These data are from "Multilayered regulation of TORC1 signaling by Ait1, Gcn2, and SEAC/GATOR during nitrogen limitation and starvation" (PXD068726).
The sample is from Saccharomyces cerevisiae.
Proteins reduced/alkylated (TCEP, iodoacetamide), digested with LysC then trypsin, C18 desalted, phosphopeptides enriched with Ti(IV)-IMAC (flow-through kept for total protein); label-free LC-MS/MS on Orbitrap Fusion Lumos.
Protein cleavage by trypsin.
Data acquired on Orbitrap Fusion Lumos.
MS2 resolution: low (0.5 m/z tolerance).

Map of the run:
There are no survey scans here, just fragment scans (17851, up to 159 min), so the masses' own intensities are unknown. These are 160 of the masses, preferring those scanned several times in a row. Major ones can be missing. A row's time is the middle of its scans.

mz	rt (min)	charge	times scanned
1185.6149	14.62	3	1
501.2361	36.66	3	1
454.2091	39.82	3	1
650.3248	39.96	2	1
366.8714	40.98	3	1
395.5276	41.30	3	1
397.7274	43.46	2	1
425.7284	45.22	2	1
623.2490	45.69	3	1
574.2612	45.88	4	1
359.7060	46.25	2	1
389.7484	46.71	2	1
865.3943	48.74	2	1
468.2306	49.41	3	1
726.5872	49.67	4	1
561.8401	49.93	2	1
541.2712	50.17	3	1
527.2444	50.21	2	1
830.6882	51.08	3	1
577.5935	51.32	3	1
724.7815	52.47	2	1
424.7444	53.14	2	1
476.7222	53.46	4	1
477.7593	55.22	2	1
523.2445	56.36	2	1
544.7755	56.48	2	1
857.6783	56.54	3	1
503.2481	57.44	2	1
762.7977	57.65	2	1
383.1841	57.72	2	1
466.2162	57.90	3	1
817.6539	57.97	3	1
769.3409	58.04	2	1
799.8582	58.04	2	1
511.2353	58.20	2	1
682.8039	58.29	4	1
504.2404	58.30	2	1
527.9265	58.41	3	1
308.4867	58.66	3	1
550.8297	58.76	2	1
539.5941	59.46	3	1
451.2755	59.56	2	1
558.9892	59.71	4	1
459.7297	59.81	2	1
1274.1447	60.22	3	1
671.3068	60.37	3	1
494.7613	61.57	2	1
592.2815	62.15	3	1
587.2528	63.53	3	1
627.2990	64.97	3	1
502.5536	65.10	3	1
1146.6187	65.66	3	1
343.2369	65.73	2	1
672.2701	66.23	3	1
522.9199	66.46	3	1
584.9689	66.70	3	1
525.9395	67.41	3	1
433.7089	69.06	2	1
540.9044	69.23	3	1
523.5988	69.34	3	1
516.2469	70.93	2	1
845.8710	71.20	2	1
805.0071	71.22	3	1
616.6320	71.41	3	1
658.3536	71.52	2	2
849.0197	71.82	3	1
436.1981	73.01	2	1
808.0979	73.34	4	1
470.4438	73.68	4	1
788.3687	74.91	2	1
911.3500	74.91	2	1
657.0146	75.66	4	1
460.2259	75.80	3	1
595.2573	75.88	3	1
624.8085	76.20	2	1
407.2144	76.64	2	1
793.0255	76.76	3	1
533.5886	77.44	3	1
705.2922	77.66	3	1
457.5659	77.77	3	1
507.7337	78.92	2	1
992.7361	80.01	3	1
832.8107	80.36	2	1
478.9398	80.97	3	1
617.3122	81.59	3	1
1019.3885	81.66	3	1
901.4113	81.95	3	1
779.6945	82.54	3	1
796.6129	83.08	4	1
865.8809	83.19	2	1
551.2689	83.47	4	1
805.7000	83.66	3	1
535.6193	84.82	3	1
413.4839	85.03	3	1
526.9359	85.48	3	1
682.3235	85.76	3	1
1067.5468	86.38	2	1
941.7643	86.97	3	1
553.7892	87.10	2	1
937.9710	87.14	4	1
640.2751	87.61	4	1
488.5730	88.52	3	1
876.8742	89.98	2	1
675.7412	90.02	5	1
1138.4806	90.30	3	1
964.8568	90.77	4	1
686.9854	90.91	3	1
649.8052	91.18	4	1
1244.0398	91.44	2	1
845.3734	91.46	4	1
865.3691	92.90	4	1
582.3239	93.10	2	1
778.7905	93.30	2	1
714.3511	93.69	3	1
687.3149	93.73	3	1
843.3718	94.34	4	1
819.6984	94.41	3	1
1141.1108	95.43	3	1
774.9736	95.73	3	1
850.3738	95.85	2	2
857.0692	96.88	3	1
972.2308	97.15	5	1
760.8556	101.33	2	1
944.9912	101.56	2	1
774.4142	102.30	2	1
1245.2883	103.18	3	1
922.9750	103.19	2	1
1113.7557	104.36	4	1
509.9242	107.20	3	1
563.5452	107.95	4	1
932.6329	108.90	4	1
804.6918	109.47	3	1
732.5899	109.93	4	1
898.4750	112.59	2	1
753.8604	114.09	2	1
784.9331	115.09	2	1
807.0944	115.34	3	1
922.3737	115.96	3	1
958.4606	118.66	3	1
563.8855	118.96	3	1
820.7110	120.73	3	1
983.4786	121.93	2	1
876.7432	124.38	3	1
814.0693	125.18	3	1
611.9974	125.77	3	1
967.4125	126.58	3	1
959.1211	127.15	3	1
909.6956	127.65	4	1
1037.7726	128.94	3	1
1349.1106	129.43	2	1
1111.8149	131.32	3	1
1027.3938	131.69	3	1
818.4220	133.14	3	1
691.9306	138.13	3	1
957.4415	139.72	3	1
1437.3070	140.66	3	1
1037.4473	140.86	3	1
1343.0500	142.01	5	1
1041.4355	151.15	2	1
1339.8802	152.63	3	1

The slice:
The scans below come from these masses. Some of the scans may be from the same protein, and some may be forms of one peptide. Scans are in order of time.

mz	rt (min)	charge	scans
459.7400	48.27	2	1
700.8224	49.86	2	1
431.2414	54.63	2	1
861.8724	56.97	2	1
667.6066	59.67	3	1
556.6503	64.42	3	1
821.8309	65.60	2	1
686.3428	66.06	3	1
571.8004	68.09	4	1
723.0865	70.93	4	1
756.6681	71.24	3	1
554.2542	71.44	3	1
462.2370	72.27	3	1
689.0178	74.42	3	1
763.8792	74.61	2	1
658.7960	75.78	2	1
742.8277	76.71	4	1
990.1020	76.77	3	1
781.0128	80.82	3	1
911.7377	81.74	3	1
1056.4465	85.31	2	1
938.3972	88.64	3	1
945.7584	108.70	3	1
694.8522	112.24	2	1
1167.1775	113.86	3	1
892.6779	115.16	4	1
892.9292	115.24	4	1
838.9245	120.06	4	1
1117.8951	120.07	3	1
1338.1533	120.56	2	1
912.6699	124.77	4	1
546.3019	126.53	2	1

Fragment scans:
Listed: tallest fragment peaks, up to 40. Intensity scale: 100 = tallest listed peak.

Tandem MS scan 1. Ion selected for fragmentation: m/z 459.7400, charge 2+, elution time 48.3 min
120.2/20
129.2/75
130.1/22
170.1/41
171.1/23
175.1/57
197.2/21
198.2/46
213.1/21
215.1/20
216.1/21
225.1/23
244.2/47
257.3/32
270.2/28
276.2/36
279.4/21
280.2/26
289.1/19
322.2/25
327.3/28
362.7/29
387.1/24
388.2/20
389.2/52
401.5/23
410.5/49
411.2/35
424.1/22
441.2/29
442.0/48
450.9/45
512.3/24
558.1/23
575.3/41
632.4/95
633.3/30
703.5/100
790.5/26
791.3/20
Interpretation: QSAGDALTR (confident)
From: Sulfite reductase [NADPH] subunit beta (MET5, P47169)
Ions assigned: 175.1 [y1] | 276.2 [y2] | 389.2 [y3] | 575.3 [y5] | 632.4 [y6] | 703.5 [y7] | 790.5 [y8] | 216.1 [b2] | 198.2 [b2-H2O] | 270.2 [b3-NH3] | 441.2 [b5-H2O] | 512.3 [b6-H2O] | 450.9 [parent-H2O++] | 633.3 [y6 13C]

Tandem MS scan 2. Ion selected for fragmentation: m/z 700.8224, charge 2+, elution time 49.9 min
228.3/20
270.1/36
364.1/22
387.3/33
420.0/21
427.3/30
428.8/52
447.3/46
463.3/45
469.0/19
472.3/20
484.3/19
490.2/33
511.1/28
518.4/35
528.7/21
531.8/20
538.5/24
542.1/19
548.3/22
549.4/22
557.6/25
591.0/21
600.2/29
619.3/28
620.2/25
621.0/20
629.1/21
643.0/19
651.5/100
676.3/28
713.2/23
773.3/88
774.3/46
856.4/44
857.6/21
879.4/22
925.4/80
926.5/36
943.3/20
Interpretation: ISSAST[Phospho]PQTSQGR as its M+1 isotope (leaning); ISSAS[Phospho]TPQTSQGR as its M+1 isotope (doubtful); ISS[Phospho]ASTPQTSQGR as its M+1 isotope (doubtful)
From: LAS seventeen-binding protein 3 (LSB3, P43603)
Ions assigned (top candidate): 447.3 [y4] | 548.3 [y5] | 676.3 [y6] | 773.3 [y7] | 387.3 [y7++] | 600.2 [y11++] | 856.4 [y8-H3PO4] | 428.8 [y8-H3PO4++] | 943.3 [y9-H3PO4] | 472.3 [y9-H3PO4++] | 270.1 [b3-H2O] | 651.5 [parent-H3PO4++] | 774.3 [y7 13C]

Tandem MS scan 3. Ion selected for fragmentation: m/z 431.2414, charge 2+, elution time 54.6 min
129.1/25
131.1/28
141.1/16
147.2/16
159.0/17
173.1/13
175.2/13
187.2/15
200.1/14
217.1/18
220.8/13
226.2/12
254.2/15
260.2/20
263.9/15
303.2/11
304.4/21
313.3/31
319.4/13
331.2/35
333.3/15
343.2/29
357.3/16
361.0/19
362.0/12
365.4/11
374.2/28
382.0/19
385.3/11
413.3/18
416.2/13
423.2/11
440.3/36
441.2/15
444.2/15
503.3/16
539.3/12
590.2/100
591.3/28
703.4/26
Interpretation: GTISENLK (confident)
From: Sulfite reductase [NADPH] subunit beta (MET5, P47169)
Ions assigned: 147.2 [y1] | 260.2 [y2] | 374.2 [y3] | 503.3 [y4] | 590.2 [y5] | 703.4 [y6] | 159.0 [b2] | 129.1 [y1-H2O] | 141.1 [b2-H2O] | 131.1 [a2] | 331.2 [a4] | 591.3 [y5 13C]

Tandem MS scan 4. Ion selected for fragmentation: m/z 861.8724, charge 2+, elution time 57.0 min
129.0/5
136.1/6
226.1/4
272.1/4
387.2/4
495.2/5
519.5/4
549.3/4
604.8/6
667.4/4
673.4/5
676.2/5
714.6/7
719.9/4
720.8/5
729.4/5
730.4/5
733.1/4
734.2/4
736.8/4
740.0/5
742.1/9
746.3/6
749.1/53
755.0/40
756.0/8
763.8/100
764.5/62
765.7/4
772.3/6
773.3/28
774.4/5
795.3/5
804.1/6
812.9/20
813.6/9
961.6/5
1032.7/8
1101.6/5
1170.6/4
Interpretation: S[Phospho]RISS[Phospho]ASTPQTSQGR (tentative); S[Phospho]RIS[Phospho]SASTPQTSQGR (doubtful); S[Phospho]RISSAST[Phospho]PQTSQGR (doubtful)
From: LAS seventeen-binding protein 3 (LSB3, P43603)
Ions assigned (top candidate): 676.2 [y6] | 773.3 [y7] | 387.2 [y7++] | 961.6 [y9] | 1032.7 [y10] | 1101.6 [y11-H3PO4] | 729.4 [y14-H3PO4++] | 226.1 [b2-H3PO4] | 673.4 [b5-H2O] | 734.2 [a6] | 812.9 [parent-H3PO4++] | 774.4 [y7 13C]

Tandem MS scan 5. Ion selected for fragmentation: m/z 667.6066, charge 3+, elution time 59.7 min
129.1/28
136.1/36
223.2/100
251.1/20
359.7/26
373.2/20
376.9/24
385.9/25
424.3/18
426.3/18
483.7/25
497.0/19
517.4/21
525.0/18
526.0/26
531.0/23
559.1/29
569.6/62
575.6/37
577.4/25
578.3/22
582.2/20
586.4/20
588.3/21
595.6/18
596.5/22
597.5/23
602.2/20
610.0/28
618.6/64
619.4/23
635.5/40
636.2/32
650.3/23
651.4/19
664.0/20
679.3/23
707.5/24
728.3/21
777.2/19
Interpretation: none found

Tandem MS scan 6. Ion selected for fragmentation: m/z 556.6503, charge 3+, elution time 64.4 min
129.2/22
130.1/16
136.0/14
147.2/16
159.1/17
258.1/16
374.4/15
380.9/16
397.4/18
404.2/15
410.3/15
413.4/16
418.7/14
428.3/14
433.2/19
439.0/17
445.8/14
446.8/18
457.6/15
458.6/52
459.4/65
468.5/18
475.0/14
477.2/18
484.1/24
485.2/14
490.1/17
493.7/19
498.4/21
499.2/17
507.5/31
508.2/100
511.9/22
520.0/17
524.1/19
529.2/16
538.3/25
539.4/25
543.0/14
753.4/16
Interpretation: KAGQTHLGQPVFASVK (doubtful)
From: Succinate--CoA ligase [ADP-forming] subunit alpha, mitochondrial (LSC1, P53598), if the peptide is right
Ions assigned: 147.2 [y1] | 404.2 [y4] | 374.4 [y7++] | 397.4 [b8++] | 508.2 [b15+++] | 129.2 [y1-H2O or b3++]

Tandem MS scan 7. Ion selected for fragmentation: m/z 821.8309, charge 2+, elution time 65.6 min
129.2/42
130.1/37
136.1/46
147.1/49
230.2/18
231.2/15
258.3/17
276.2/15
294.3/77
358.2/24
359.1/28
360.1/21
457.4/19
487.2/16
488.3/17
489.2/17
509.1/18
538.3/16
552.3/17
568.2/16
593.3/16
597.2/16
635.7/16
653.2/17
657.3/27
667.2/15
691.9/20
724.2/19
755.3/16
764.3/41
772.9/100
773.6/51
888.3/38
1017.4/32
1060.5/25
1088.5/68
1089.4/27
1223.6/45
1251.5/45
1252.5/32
Interpretation: SRDGS[Phospho]SSNDEAYFK (leaning); S[Phospho]RDGSSSNDEAYFK (doubtful); SRDGSS[Phospho]SNDEAYFK (doubtful); SRDGSSS[Phospho]NDEAYFK (doubtful)
From: CDC48-associated ubiquitin-like/zinc finger protein 1 (CUZ1, P53899)
Ions assigned (top candidate): 147.1 [y1] | 294.3 [y2] | 457.4 [y3] | 657.3 [y5] | 487.2 [y8++] | 1060.5 [y9] | 359.1 [b3] | 129.2 [y1-H2O] | 276.2 [y2-H2O] | 755.3 [y6-NH3] | 653.2 [b6-NH3] | 888.3 [b9-H3PO4] | 1017.4 [b10-H3PO4] | 509.1 [b10-H3PO4++] | 1088.5 [b11-H3PO4] | 1251.5 [b12-H3PO4] | 772.9 [parent-H3PO4++] | 136.1 [immonium Y] | 1089.4 [b11-H3PO4 13C] | 1252.5 [b12-H3PO4 13C]

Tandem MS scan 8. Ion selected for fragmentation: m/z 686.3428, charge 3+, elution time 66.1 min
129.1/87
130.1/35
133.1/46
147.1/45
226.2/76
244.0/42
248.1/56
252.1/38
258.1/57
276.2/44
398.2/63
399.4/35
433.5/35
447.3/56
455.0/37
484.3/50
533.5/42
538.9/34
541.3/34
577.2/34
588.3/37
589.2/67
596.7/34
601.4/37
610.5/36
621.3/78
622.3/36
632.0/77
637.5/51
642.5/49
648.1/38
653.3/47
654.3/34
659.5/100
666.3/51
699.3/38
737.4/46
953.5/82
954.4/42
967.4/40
Interpretation: LPHS[Phospho]PKPPAVSEASTTETK (confident)
From: Tyrosine-protein phosphatase 2 (PTP2, P29461)
Ions assigned: 147.1 [y1] | 248.1 [y2] | 666.3 [y6] | 737.4 [y7] | 953.5 [y9] | 659.5 [y13++] | 129.1 [y1-H2O] | 258.1 [b4++ or b5-H3PO4++] | 653.3 [parent-H3PO4+++] | 954.4 [y9 13C]

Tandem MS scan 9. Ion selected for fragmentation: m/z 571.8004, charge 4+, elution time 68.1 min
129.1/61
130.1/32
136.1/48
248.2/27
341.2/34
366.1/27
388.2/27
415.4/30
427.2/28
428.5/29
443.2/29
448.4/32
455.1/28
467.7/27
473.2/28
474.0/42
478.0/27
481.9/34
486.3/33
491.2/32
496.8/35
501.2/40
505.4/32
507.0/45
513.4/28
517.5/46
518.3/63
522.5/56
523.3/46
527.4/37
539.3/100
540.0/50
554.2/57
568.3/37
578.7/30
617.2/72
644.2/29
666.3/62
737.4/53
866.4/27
Compared with scan 8, the neutral mass is about 227.17 Da heavier. Recurring here: scan 8's y2, y6 and y7.
Interpretation: VKLPHS[Phospho]PKPPAVSEASTTETK (leaning); VKLPHSPKPPAVS[Phospho]EASTTETK (doubtful)
From: Tyrosine-protein phosphatase 2 (PTP2, P29461)
Ions assigned (top candidate): 248.2 [y2] | 478.0 [y4] | 666.3 [y6] | 737.4 [y7] | 866.4 [y8] | 341.2 [b3] | 388.2 [b10+++] | 129.1 [y1-H2O] | 644.2 [b6-H3PO4] | 617.2 [b11++ or b12-H3PO4++]

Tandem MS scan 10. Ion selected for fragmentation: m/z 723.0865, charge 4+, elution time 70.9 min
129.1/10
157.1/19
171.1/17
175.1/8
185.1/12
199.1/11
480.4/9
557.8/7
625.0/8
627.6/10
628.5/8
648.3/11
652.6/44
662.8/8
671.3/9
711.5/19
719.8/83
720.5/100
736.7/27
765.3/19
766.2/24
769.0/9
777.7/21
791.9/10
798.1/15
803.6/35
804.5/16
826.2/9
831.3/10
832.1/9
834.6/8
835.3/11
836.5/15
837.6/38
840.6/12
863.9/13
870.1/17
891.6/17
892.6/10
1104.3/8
Interpretation: LAPTNSGGS[Phospho]GGKLDDPSGASSYYASHRR as its M+1 isotope (tentative); LAPTNS[Phospho]GGSGGKLDDPSGASSYYASHRR as its M+1 isotope (doubtful); LAPT[Phospho]NSGGSGGKLDDPSGASSYYASHRR as its M+1 isotope (doubtful)
From: LAS seventeen-binding protein 3 (LSB3, P43603)
Ions assigned (top candidate): 175.1 [y1] | 671.3 [y12++] | 719.8 [y13++] | 777.7 [y14++] | 835.3 [y15++] | 891.6 [y16++] | 185.1 [b2] | 1104.3 [y22-H3PO4++] | 803.6 [y24-H3PO4+++] | 837.6 [b18-H2O++] | 157.1 [a2 or y1-H2O]

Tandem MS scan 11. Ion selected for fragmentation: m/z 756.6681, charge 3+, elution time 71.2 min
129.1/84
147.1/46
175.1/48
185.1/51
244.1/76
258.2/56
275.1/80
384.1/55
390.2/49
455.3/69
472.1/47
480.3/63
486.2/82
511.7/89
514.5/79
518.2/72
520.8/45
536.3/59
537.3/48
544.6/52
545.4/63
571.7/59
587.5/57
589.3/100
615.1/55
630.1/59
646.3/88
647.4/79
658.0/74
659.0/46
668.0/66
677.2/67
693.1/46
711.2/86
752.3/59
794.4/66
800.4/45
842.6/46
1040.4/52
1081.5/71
Interpretation: RSNS[Phospho]SVTNNFSNQYAQDQK (tentative); RSNSS[Phospho]VTNNFSNQYAQDQK (doubtful); RS[Phospho]NSSVTNNFSNQYAQDQK (doubtful)
From: Suppressor protein MPT5 (MPT5, P39016)
Ions assigned (top candidate): 147.1 [y1] | 275.1 [y2] | 390.2 [y3] | 518.2 [y4] | 589.3 [y5] | 752.3 [y6] | 1081.5 [y9] | 615.1 [y10++] | 244.1 [b2] | 711.2 [b6] | 1040.4 [b9] | 520.8 [b9++] | 545.4 [b10-H3PO4++] | 129.1 [a1 or y1-H2O]

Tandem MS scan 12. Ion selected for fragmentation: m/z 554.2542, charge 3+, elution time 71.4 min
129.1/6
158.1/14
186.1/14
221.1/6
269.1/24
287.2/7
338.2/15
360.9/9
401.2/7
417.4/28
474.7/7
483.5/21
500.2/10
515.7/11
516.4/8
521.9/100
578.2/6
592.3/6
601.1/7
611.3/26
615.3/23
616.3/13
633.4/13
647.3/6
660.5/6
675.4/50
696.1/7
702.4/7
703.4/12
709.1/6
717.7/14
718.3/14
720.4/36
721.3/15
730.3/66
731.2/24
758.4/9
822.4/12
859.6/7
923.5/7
Interpretation: DREVDDLSNRFS[Phospho]K (confident)
From: LAS seventeen-binding protein 3 (LSB3, P43603)
Ions assigned: 500.2 [b4] | 615.3 [b5] | 730.3 [b6] | 601.1 [b10++] | 129.1 [y1-H2O] | 633.4 [y5-H3PO4] | 720.4 [y6-H3PO4] | 360.9 [y6-H3PO4++] | 417.4 [y7-H3PO4++] | 474.7 [y8-H3PO4++] | 709.1 [b12-H3PO4++] | 521.9 [parent-H3PO4+++] | 721.3 [y6-H3PO4 13C]

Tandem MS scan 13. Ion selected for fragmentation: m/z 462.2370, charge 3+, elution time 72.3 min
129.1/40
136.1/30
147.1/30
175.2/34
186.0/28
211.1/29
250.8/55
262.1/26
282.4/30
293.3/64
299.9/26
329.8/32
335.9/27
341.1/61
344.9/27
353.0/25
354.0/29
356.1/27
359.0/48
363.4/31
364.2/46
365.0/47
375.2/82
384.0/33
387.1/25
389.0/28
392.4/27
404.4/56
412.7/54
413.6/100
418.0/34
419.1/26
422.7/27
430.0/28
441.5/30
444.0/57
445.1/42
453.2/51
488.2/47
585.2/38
Interpretation: S[Phospho]KSSGVSSPLLSR (doubtful); SKSS[Phospho]GVSSPLLSR (doubtful); SKS[Phospho]SGVSSPLLSR (doubtful); SKSSGVS[Phospho]SPLLSR (doubtful)
From: DNA damage-responsive transcriptional repressor RPH1 (RPH1, P39956), if the peptide is right
Ions assigned (top candidate): 175.2 [y1] | 262.1 [y2] | 375.2 [y3] | 488.2 [y4] | 585.2 [y5]

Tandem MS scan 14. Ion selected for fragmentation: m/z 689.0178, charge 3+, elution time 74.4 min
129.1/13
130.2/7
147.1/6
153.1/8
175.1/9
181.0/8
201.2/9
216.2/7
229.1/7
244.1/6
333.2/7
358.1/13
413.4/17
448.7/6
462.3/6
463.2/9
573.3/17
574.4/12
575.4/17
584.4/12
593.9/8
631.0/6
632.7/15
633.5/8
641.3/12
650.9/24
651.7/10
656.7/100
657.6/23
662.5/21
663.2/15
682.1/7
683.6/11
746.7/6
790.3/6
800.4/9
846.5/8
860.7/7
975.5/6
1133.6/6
Interpretation: SLNRRES[Phospho]VQDNLPSTIR (fairly confident); S[Phospho]LNRRESVQDNLPSTIR (doubtful)
From: Arrestin-related trafficking adapter 3 (ALY2, P47029)
Ions assigned (top candidate): 175.1 [y1] | 573.3 [y5] | 800.4 [y7] | 201.2 [b2] | 462.3 [b7++] | 413.4 [b7-H3PO4++] | 463.2 [b8-H3PO4++] | 1133.6 [b9-NH3] | 641.3 [b11-H3PO4++] | 790.3 [b14-H3PO4++] | 584.4 [b10-H3PO4++ or y14+++] | 656.7 [parent-H3PO4+++]

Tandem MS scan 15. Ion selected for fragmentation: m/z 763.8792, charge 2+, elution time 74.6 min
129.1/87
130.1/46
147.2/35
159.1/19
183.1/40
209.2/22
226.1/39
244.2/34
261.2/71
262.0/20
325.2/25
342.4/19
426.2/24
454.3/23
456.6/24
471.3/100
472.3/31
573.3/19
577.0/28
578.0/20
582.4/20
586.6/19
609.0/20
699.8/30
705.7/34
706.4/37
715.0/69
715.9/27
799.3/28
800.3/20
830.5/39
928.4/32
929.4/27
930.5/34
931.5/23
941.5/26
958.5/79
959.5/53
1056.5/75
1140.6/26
Interpretation: RISS[Phospho]FQEQPLNK (tentative); RIS[Phospho]SFQEQPLNK (tentative)
From: DNA damage-responsive transcriptional repressor RPH1 (RPH1, P39956)
Ions assigned (top candidate): 147.2 [y1] | 261.2 [y2] | 471.3 [y4] | 799.3 [b6] | 928.4 [b7] | 1056.5 [b8] | 454.3 [y4-NH3] | 582.4 [y5-NH3] | 426.2 [b4-H3PO4] | 573.3 [b5-H3PO4] | 830.5 [b7-H3PO4] | 958.5 [b8-H3PO4] | 129.1 [a1] | 715.0 [parent-H3PO4++] | 472.3 [y4 13C] | 959.5 [b8-H3PO4 13C]

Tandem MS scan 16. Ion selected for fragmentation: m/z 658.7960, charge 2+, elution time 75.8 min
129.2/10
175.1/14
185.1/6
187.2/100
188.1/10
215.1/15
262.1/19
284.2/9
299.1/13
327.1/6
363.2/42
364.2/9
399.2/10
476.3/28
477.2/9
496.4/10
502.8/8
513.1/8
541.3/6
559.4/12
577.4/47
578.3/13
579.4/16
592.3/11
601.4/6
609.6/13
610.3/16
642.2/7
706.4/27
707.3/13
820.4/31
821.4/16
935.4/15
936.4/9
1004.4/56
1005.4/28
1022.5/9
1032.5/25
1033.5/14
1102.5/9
Interpretation: TLS[Phospho]DNETITSR (confident)
From: Arrestin-related trafficking adapter 3 (ALY2, P47029)
Ions assigned: 175.1 [y1] | 262.1 [y2] | 363.2 [y3] | 476.3 [y4] | 577.4 [y5] | 706.4 [y6] | 820.4 [y7] | 935.4 [y8] | 1102.5 [y9] | 215.1 [b2] | 1004.4 [y9-H3PO4] | 502.8 [y9-H3PO4++] | 284.2 [b3-H3PO4] | 399.2 [b4-H3PO4] | 513.1 [b5-H3PO4] | 642.2 [b6-H3PO4] | 187.2 [a2] | 559.4 [y5-H2O or y10-H3PO4++] | 609.6 [parent-H3PO4++] | 477.2 [y4 13C] | 578.3 [y5 13C] | 707.3 [y6 13C] | 821.4 [y7 13C] | 1005.4 [y9-H3PO4 13C]

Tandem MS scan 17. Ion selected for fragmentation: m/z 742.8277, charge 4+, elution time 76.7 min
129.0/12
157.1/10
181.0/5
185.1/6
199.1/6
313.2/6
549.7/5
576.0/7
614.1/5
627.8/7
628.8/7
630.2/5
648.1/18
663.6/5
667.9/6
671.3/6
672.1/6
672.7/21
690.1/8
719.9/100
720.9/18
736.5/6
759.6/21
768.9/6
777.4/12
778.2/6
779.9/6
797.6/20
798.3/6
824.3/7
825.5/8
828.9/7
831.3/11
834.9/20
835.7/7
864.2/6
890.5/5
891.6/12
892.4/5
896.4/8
Interpretation: LAPTNS[Phospho]GGS[Phospho]GGKLDDPSGASSYYASHRR (tentative); LAPT[Phospho]NSGGS[Phospho]GGKLDDPSGASSYYASHRR (doubtful); LAPT[Phospho]NS[Phospho]GGSGGKLDDPSGASSYYASHRR (doubtful)
From: LAS seventeen-binding protein 3 (LSB3, P43603)
Ions assigned (top candidate): 627.8 [y11++] | 719.9 [y13++] | 777.4 [y14++] | 834.9 [y15++] | 891.6 [y16++] | 185.1 [b2] | 313.2 [y2-H2O] | 157.1 [a2 or y1-H2O] | 896.4 [y26-H3PO4+++ or y25+++]

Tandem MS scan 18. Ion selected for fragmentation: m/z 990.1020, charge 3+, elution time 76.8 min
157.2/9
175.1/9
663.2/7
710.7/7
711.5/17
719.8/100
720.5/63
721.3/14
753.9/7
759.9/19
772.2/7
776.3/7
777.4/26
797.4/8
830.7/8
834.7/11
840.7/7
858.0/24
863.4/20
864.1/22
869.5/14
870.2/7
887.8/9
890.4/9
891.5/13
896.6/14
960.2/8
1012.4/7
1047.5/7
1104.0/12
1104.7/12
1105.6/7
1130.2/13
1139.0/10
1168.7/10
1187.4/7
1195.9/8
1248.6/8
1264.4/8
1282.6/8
Interpretation: LAPTNS[Phospho]GGS[Phospho]GGKLDDPSGASSYYASHRR (tentative); LAPT[Phospho]NSGGS[Phospho]GGKLDDPSGASSYYASHRR (doubtful); LAPT[Phospho]NS[Phospho]GGSGGKLDDPSGASSYYASHRR (doubtful)
From: LAS seventeen-binding protein 3 (LSB3, P43603)
Ions assigned (top candidate): 175.1 [y1] | 719.8 [y13++] | 777.4 [y14++] | 834.7 [y15++] | 891.5 [y16++] | 1012.4 [y19++] | 896.6 [y25+++] | 1187.4 [b12] | 858.0 [b17++] | 1104.0 [y22-H3PO4++] | 1282.6 [b13-H2O] | 960.2 [b21-H3PO4++] | 157.2 [a2 or y1-H2O]

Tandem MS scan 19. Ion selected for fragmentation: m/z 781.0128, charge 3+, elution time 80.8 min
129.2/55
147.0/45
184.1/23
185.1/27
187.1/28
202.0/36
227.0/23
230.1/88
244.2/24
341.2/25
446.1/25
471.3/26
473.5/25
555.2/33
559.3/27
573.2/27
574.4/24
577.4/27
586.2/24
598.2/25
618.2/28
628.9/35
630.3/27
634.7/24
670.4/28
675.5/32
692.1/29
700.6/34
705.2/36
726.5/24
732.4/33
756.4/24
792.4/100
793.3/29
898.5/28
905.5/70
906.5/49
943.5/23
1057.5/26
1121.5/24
Interpretation: DNGQNSSSDSSGSNVLSNEDSIK (fairly confident)
From: Actin cytoskeleton-regulatory complex protein END3 (END3, P39013)
Ions assigned: 147.0 [y1] | 705.2 [y6] | 792.4 [y7] | 905.5 [y8] | 675.5 [y13++] | 230.1 [b2] | 129.2 [y1-H2O] | 573.2 [y5-H2O] | 598.2 [b6-H2O] | 202.0 [a2] | 793.3 [y7 13C] | 906.5 [y8 13C]

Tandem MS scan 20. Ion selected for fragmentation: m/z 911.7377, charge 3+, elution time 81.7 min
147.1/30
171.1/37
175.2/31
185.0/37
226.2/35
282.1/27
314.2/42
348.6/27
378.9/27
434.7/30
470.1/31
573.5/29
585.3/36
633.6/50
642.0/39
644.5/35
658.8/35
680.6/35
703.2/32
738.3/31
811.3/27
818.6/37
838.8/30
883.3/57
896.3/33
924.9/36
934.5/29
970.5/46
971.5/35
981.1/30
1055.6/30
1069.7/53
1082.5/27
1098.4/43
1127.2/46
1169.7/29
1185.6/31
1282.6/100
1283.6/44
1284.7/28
Interpretation: LAPTN[Deamidated]SGGS[Phospho]GGKLDDPSGASSYYASHR (leaning); LAPTNS[Phospho]GGSGGKLDDPSGASSYYASHR as its M+1 isotope (doubtful)
From: LAS seventeen-binding protein 3 (LSB3, P43603)
Ions assigned (top candidate): 175.2 [y1] | 470.1 [y4] | 633.6 [y5] | 883.3 [y7] | 970.5 [y8] | 1098.4 [y10] | 1185.6 [y11] | 1282.6 [y12] | 934.5 [y18++] | 185.0 [b2] | 282.1 [b3] | 585.3 [b6] | 818.6 [b17++] | 1069.7 [y22-H3PO4++] | 1127.2 [y23-H3PO4++] | 642.0 [y12++ or b7] | 971.5 [y8 13C] | 1283.6 [y12 13C]

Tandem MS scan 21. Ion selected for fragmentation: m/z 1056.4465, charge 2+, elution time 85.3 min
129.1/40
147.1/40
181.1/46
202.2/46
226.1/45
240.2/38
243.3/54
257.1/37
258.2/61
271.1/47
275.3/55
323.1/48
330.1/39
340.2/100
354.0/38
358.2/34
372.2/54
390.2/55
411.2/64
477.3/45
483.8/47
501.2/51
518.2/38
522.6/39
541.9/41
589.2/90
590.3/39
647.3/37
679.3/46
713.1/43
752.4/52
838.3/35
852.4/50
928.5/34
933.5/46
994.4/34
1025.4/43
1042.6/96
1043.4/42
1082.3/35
Interpretation: SNS[Phospho]SVTNNFSNQYAQDQK (doubtful); SNSSVTNNFS[Phospho]NQYAQDQK (doubtful); SNSS[Phospho]VTNNFSNQYAQDQK (doubtful); SNSSVT[Phospho]NNFSNQYAQDQK (doubtful)
From: Suppressor protein MPT5 (MPT5, P39016)
Ions assigned (top candidate): 147.1 [y1] | 275.3 [y2] | 390.2 [y3] | 518.2 [y4] | 589.2 [y5] | 752.4 [y6] | 994.4 [y8] | 202.2 [b2] | 129.1 [y1-H2O] | 271.1 [b3-H3PO4] | 358.2 [b4-H3PO4] | 933.5 [b9-H3PO4] | 590.3 [y5 13C]

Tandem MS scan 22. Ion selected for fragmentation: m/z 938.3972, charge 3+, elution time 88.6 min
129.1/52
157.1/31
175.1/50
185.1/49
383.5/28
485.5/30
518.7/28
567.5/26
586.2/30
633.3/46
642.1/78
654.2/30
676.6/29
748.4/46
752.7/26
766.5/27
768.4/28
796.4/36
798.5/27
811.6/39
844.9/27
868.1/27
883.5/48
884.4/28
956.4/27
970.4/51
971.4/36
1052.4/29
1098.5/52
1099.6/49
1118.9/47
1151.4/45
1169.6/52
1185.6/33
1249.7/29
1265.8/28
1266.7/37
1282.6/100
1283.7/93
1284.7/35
Interpretation: LAPTNS[Phospho]GGS[Phospho]GGKLDDPSGASSYYASHR as its M+1 isotope (tentative); LAPT[Phospho]NSGGS[Phospho]GGKLDDPSGASSYYASHR as its M+1 isotope (doubtful); LAPT[Phospho]NS[Phospho]GGSGGKLDDPSGASSYYASHR as its M+1 isotope (doubtful)
From: LAS seventeen-binding protein 3 (LSB3, P43603)
Ions assigned (top candidate): 175.1 [y1] | 633.3 [y5] | 796.4 [y6] | 883.5 [y7] | 970.4 [y8] | 1098.5 [y10] | 1185.6 [y11] | 1282.6 [y12] | 185.1 [b2] | 956.4 [b20-H2O++] | 157.1 [a2 or y1-H2O] | 642.1 [y12++ or b13-H2O++] | 1265.8 [y25-H3PO4++ or y24++] | 884.4 [y7 13C] | 971.4 [y8 13C] | 1283.7 [y12 13C]

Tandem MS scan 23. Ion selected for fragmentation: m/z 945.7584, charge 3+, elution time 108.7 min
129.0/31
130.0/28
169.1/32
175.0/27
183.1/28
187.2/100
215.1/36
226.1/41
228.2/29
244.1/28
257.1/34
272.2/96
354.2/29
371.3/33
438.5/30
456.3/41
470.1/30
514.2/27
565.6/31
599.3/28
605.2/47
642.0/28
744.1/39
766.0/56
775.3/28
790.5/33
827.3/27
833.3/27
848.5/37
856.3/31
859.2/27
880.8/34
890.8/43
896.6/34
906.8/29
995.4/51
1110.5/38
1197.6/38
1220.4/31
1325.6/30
Interpretation: INANHFS[Phospho]PYSNANSQNFNESFVPR as its M+1 isotope (leaning)
From: Suppressor protein MPT5 (MPT5, P39016), if the peptide is right
Ions assigned: 175.0 [y1] | 272.2 [y2] | 371.3 [y3] | 605.2 [y5] | 848.5 [y7] | 995.4 [y8] | 856.3 [y15++] | 228.2 [b2] | 1325.6 [b11] | 354.2 [y3-NH3] | 514.2 [b9-H3PO4++] | 790.5 [b14-H2O++] | 1110.5 [b20-H3PO4++]

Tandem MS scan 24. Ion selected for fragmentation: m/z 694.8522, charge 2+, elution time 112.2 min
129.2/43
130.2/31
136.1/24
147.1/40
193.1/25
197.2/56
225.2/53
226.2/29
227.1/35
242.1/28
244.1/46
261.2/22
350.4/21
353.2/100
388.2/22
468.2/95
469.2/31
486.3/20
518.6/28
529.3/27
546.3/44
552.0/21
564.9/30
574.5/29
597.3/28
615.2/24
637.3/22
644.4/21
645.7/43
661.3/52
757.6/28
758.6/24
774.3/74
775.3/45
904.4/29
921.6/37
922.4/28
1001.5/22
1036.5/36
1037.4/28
Interpretation: [Gln->pyro-Glu]-QLQDFLDRENK (confident)
From: Sulfite reductase [NADPH] subunit beta (MET5, P47169)
Ions assigned: 147.1 [y1] | 261.2 [y2] | 546.3 [y4] | 661.3 [y5] | 774.3 [y6] | 388.2 [y6++] | 921.6 [y7] | 1036.5 [y8] | 225.2 [b2] | 353.2 [b3] | 468.2 [b4] | 615.2 [b5] | 564.9 [b9++] | 244.1 [y2-NH3] | 529.3 [y4-NH3] | 644.4 [y5-NH3] | 904.4 [y7-NH3] | 597.3 [b5-H2O] | 197.2 [a2] | 469.2 [b4 13C] | 775.3 [y6 13C] | 1037.4 [y8 13C]

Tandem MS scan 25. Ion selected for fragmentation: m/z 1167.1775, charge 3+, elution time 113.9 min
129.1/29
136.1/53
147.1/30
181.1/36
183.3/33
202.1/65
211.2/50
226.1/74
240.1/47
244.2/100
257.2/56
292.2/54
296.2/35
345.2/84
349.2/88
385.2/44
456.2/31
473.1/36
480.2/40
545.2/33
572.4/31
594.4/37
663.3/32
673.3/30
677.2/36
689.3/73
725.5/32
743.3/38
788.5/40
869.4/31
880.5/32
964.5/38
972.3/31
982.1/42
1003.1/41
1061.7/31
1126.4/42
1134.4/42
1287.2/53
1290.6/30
Interpretation: YQLSNANSTMVENDENDDINS[Phospho]NYVGSTVTPK (tentative); YQLSNANS[Phospho]TMVENDENDDINSNYVGSTVTPK (doubtful); YQLSNANST[Phospho]MVENDENDDINSNYVGSTVTPK (doubtful); YQLS[Phospho]NANSTMVENDENDDINSNYVGSTVTPK (doubtful)
From: Phosphatidylinositol 4,5-bisphosphate-binding protein SLM1 (SLM1, P40485)
Ions assigned (top candidate): 147.1 [y1] | 244.2 [y2] | 345.2 [y3] | 545.2 [y5] | 689.3 [y7] | 788.5 [y8] | 673.3 [y12++] | 292.2 [b2] | 677.2 [b6] | 129.1 [y1-H2O] | 136.1 [immonium Y]

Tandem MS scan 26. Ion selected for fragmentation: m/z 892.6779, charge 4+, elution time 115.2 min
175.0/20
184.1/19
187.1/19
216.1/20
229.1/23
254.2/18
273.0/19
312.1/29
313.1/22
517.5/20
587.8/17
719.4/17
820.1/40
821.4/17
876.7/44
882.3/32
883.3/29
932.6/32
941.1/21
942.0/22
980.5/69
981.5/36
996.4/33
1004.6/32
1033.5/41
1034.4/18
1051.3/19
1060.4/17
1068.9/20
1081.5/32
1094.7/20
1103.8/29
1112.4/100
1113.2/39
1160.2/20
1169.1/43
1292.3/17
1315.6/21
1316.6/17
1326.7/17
Interpretation: NNTMTS[Phospho]AVSDMLSQQQLNLQHLHNLQQHTR (doubtful); NNTMTSAVS[Phospho]DMLSQQQLNLQHLHNLQQHTR (doubtful); NNTMT[Phospho]SAVSDMLSQQQLNLQHLHNLQQHTR (doubtful); NNT[Phospho]MTSAVSDMLSQQQLNLQHLHNLQQHTR (doubtful)
From: Phosphatidylinositol 4,5-bisphosphate-binding protein SLM1 (SLM1, P40485)
Ions assigned (top candidate): 175.0 [y1] | 1033.5 [y8] | 517.5 [y8++] | 820.1 [y13++] | 876.7 [y14++] | 1004.6 [y16++] | 1068.9 [y17++] | 1112.4 [y18++] | 1169.1 [y19++] | 229.1 [b2] | 1081.5 [y28-H3PO4+++] | 312.1 [b3-H2O] | 882.3 [b8-NH3] | 1034.4 [y8 13C]

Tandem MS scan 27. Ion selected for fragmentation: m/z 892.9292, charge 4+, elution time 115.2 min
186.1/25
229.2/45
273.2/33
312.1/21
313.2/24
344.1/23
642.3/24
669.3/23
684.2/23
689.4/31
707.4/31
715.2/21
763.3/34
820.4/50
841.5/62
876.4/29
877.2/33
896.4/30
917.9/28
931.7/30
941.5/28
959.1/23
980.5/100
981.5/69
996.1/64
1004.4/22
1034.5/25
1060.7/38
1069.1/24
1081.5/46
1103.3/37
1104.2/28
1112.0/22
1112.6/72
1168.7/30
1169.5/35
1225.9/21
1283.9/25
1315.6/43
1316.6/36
Interpretation: NNTMTS[Phospho]AVSDMLSQQQLNLQHLHNLQQHTR as its M+1 isotope (tentative); NNTMTSAVS[Phospho]DMLSQQQLNLQHLHNLQQHTR as its M+1 isotope (tentative)
From: Phosphatidylinositol 4,5-bisphosphate-binding protein SLM1 (SLM1, P40485), if the peptide is right
Ions assigned (top candidate): 669.3 [y5] | 896.4 [y7] | 1283.9 [y10] | 642.3 [y10++] | 876.4 [y14++] | 1069.1 [y17++] | 1112.0 [y18++] | 1168.7 [y19++] | 229.2 [b2] | 312.1 [b3-H2O] | 313.2 [b3-NH3]

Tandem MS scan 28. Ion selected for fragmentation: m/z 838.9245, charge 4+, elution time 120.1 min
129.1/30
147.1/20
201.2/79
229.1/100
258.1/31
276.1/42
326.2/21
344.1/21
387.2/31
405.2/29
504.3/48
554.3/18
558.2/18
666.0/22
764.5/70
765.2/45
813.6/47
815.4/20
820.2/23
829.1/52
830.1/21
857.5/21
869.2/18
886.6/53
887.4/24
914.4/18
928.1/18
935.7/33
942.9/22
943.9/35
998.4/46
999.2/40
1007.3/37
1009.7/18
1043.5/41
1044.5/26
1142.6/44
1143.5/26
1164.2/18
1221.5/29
Interpretation: VELTEIKDDVVQLDEPQFS[Phospho]RNQAIVEEK as its M+1 isotope (confident)
From: Mitochondrial import receptor subunit TOM22 (TOM22, P49334)
Ions assigned: 147.1 [y1] | 276.1 [y2] | 405.2 [y3] | 504.3 [y4] | 935.7 [y15++] | 229.1 [b2] | 1043.5 [b9] | 1142.6 [b10] | 129.1 [y1-H2O] | 258.1 [y2-H2O] | 387.2 [y3-H2O] | 829.1 [y14-H3PO4++] | 886.6 [y15-H3PO4++] | 942.9 [y16-H3PO4++] | 554.3 [b5-H2O] | 201.2 [a2] | 764.5 [y13-H3PO4++ or y19-H2O+++] | 1044.5 [b9 13C] | 1143.5 [b10 13C]

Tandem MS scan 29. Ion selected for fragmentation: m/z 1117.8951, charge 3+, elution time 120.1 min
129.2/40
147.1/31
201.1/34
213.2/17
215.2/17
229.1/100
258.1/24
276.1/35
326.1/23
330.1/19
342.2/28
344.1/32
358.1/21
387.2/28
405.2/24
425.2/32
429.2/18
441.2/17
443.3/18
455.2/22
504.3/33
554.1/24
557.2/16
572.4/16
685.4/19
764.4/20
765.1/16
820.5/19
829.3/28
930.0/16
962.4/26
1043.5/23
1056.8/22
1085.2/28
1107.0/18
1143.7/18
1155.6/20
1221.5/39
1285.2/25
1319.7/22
Interpretation: VELTEIKDDVVQLDEPQFS[Phospho]RNQAIVEEK (confident)
From: Mitochondrial import receptor subunit TOM22 (TOM22, P49334)
Ions assigned: 147.1 [y1] | 276.1 [y2] | 405.2 [y3] | 504.3 [y4] | 229.1 [b2] | 342.2 [b3] | 443.3 [b4] | 572.4 [b5] | 685.4 [b6] | 1043.5 [b9] | 129.2 [y1-H2O] | 258.1 [y2-H2O] | 387.2 [y3-H2O] | 1056.8 [y18-H3PO4++] | 1221.5 [y21-H3PO4++] | 1285.2 [y22-H3PO4++] | 425.2 [b4-H2O] | 201.1 [a2]

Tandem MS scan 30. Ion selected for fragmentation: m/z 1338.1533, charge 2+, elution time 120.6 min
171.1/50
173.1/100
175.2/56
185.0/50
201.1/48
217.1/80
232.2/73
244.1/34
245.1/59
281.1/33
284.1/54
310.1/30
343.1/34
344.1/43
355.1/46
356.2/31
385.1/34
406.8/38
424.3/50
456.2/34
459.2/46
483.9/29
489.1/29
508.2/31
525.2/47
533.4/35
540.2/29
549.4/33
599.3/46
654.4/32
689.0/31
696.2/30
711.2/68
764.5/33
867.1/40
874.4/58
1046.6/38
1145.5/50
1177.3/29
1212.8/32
Interpretation: no reliable match

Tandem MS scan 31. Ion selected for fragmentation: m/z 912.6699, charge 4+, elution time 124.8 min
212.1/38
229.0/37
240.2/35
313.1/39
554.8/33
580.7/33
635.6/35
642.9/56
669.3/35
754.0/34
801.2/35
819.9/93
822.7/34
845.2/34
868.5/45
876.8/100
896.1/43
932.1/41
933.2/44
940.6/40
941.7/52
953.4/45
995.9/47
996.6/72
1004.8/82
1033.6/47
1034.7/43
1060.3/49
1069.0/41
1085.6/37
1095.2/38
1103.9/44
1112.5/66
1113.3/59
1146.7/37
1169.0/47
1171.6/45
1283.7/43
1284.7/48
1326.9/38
Interpretation: NNTMTS[Phospho]AVS[Phospho]DMLSQQQLNLQHLHNLQQHTR (doubtful); NNTMT[Phospho]SAVS[Phospho]DMLSQQQLNLQHLHNLQQHTR (doubtful); NNTMT[Phospho]S[Phospho]AVSDMLSQQQLNLQHLHNLQQHTR (doubtful); NNT[Phospho]MTSAVS[Phospho]DMLSQQQLNLQHLHNLQQHTR (doubtful)
From: Phosphatidylinositol 4,5-bisphosphate-binding protein SLM1 (SLM1, P40485), if the peptide is right
Ions assigned (top candidate): 669.3 [y5] | 1033.6 [y8] | 1146.7 [y9] | 1283.7 [y10] | 940.6 [y15++] | 1004.8 [y16++] | 1069.0 [y17++] | 1112.5 [y18++] | 1169.0 [y19++] | 229.0 [b2]

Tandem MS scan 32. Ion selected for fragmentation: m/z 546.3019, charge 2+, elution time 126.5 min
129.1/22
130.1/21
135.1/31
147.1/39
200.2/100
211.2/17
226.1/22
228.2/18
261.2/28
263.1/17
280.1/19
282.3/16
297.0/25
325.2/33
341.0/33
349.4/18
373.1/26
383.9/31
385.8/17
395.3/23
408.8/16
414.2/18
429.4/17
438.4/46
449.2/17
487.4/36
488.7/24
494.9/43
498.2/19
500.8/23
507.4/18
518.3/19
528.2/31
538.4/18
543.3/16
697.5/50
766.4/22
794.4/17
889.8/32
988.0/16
Interpretation: NLS[Phospho]PINLLK (confident)
From: Arrestin-related trafficking adapter 3 (ALY2, P47029)
Ions assigned: 147.1 [y1] | 487.4 [y4] | 697.5 [y6] | 349.4 [y6++] | 228.2 [b2] | 395.3 [b3] | 129.1 [y1-H2O] | 766.4 [y7-H3PO4] | 383.9 [y7-H3PO4++] | 211.2 [b2-NH3] | 297.0 [b3-H3PO4] | 507.4 [b5-H3PO4] | 200.2 [a2]

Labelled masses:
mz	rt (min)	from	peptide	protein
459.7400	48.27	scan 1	QSAGDALTR	MET5
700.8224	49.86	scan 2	ISSAST[Phospho]PQTSQGR as its M+1 isotope (site uncertain)	LSB3
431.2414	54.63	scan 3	GTISENLK	MET5
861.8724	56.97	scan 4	S[Phospho]RISS[Phospho]ASTPQTSQGR (site uncertain)	LSB3
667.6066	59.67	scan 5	unknown	-
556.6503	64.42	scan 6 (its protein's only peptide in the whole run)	KAGQTHLGQPVFASVK (only a guess)	LSC1, if the peptide is right (rests on one peptide)
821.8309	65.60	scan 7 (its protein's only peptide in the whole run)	SRDGS[Phospho]SSNDEAYFK (site uncertain)	CUZ1 (rests on one peptide)
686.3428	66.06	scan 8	LPHS[Phospho]PKPPAVSEASTTETK	PTP2
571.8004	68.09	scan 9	VKLPHS[Phospho]PKPPAVSEASTTETK (site uncertain)	PTP2
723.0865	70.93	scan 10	LAPTNSGGS[Phospho]GGKLDDPSGASSYYASHRR as its M+1 isotope (site uncertain)	LSB3
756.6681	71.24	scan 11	RSNS[Phospho]SVTNNFSNQYAQDQK (site uncertain)	MPT5
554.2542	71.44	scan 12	DREVDDLSNRFS[Phospho]K	LSB3
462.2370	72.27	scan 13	S[Phospho]KSSGVSSPLLSR (only a guess)	RPH1, if the peptide is right
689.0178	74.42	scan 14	SLNRRES[Phospho]VQDNLPSTIR (site uncertain)	ALY2
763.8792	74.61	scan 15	RISS[Phospho]FQEQPLNK (site uncertain)	RPH1
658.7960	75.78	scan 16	TLS[Phospho]DNETITSR	ALY2
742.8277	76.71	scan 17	LAPTNS[Phospho]GGS[Phospho]GGKLDDPSGASSYYASHRR (site uncertain)	LSB3
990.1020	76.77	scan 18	LAPTNS[Phospho]GGS[Phospho]GGKLDDPSGASSYYASHRR (site uncertain)	LSB3
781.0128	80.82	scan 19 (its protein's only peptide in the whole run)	DNGQNSSSDSSGSNVLSNEDSIK	END3 (rests on one peptide)
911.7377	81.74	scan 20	LAPTN[Deamidated]SGGS[Phospho]GGKLDDPSGASSYYASHR (modification uncertain)	LSB3
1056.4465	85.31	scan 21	SNS[Phospho]SVTNNFSNQYAQDQK (site uncertain)	MPT5
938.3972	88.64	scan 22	LAPTNS[Phospho]GGS[Phospho]GGKLDDPSGASSYYASHR as its M+1 isotope (site uncertain)	LSB3
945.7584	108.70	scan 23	INANHFS[Phospho]PYSNANSQNFNESFVPR as its M+1 isotope (uncertain)	MPT5, if the peptide is right
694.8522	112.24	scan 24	[Gln->pyro-Glu]-QLQDFLDRENK	MET5
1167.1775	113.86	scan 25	YQLSNANSTMVENDENDDINS[Phospho]NYVGSTVTPK (site uncertain)	SLM1
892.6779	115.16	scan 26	NNTMTS[Phospho]AVSDMLSQQQLNLQHLHNLQQHTR (site uncertain)	SLM1
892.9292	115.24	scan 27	NNTMTS[Phospho]AVSDMLSQQQLNLQHLHNLQQHTR as its M+1 isotope (only a guess)	SLM1, if the peptide is right
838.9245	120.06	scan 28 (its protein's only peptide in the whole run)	VELTEIKDDVVQLDEPQFS[Phospho]RNQAIVEEK as its M+1 isotope	TOM22 (rests on one peptide)
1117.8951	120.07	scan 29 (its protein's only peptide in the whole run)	VELTEIKDDVVQLDEPQFS[Phospho]RNQAIVEEK	TOM22 (rests on one peptide)
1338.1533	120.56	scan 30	unknown	-
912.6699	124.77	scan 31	NNTMTS[Phospho]AVS[Phospho]DMLSQQQLNLQHLHNLQQHTR (only a guess)	SLM1, if the peptide is right
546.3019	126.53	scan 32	NLS[Phospho]PINLLK	ALY2

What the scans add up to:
- Scans 1, 3 and 24: 3 peptides of Sulfite reductase [NADPH] subunit beta (MET5, P47169). These scans cover residues 625-635, 652-660 and 862-869 of its 1442 residues.
- Scans 2, 4, 10, 12, 17, 18, 20 and 22: 5 peptides of LAS seventeen-binding protein 3 (LSB3, P43603). These scans cover residues 295-322 and 364-391 of its 459 residues.
- Scans 8 and 9: 2 peptides of Tyrosine-protein phosphatase 2 (PTP2, P29461). These scans cover residues 425-445 of its 750 residues.
- Scans 11 and 21: 2 peptides of Suppressor protein MPT5 (MPT5, P39016). These scans cover residues 671-689 of its 859 residues. Scan 23 may belong here too.
- Scans 14, 16 and 32: 3 peptides of Arrestin-related trafficking adapter 3 (ALY2, P47029). These scans cover residues 153-163, 211-219 and 832-848 of its 1046 residues.
- Scans 25 and 26: 2 peptides of Phosphatidylinositol 4,5-bisphosphate-binding protein SLM1 (SLM1, P40485). These scans cover residues 4-33 and 616-646 of its 686 residues. Scans 27 and 31 may belong here too.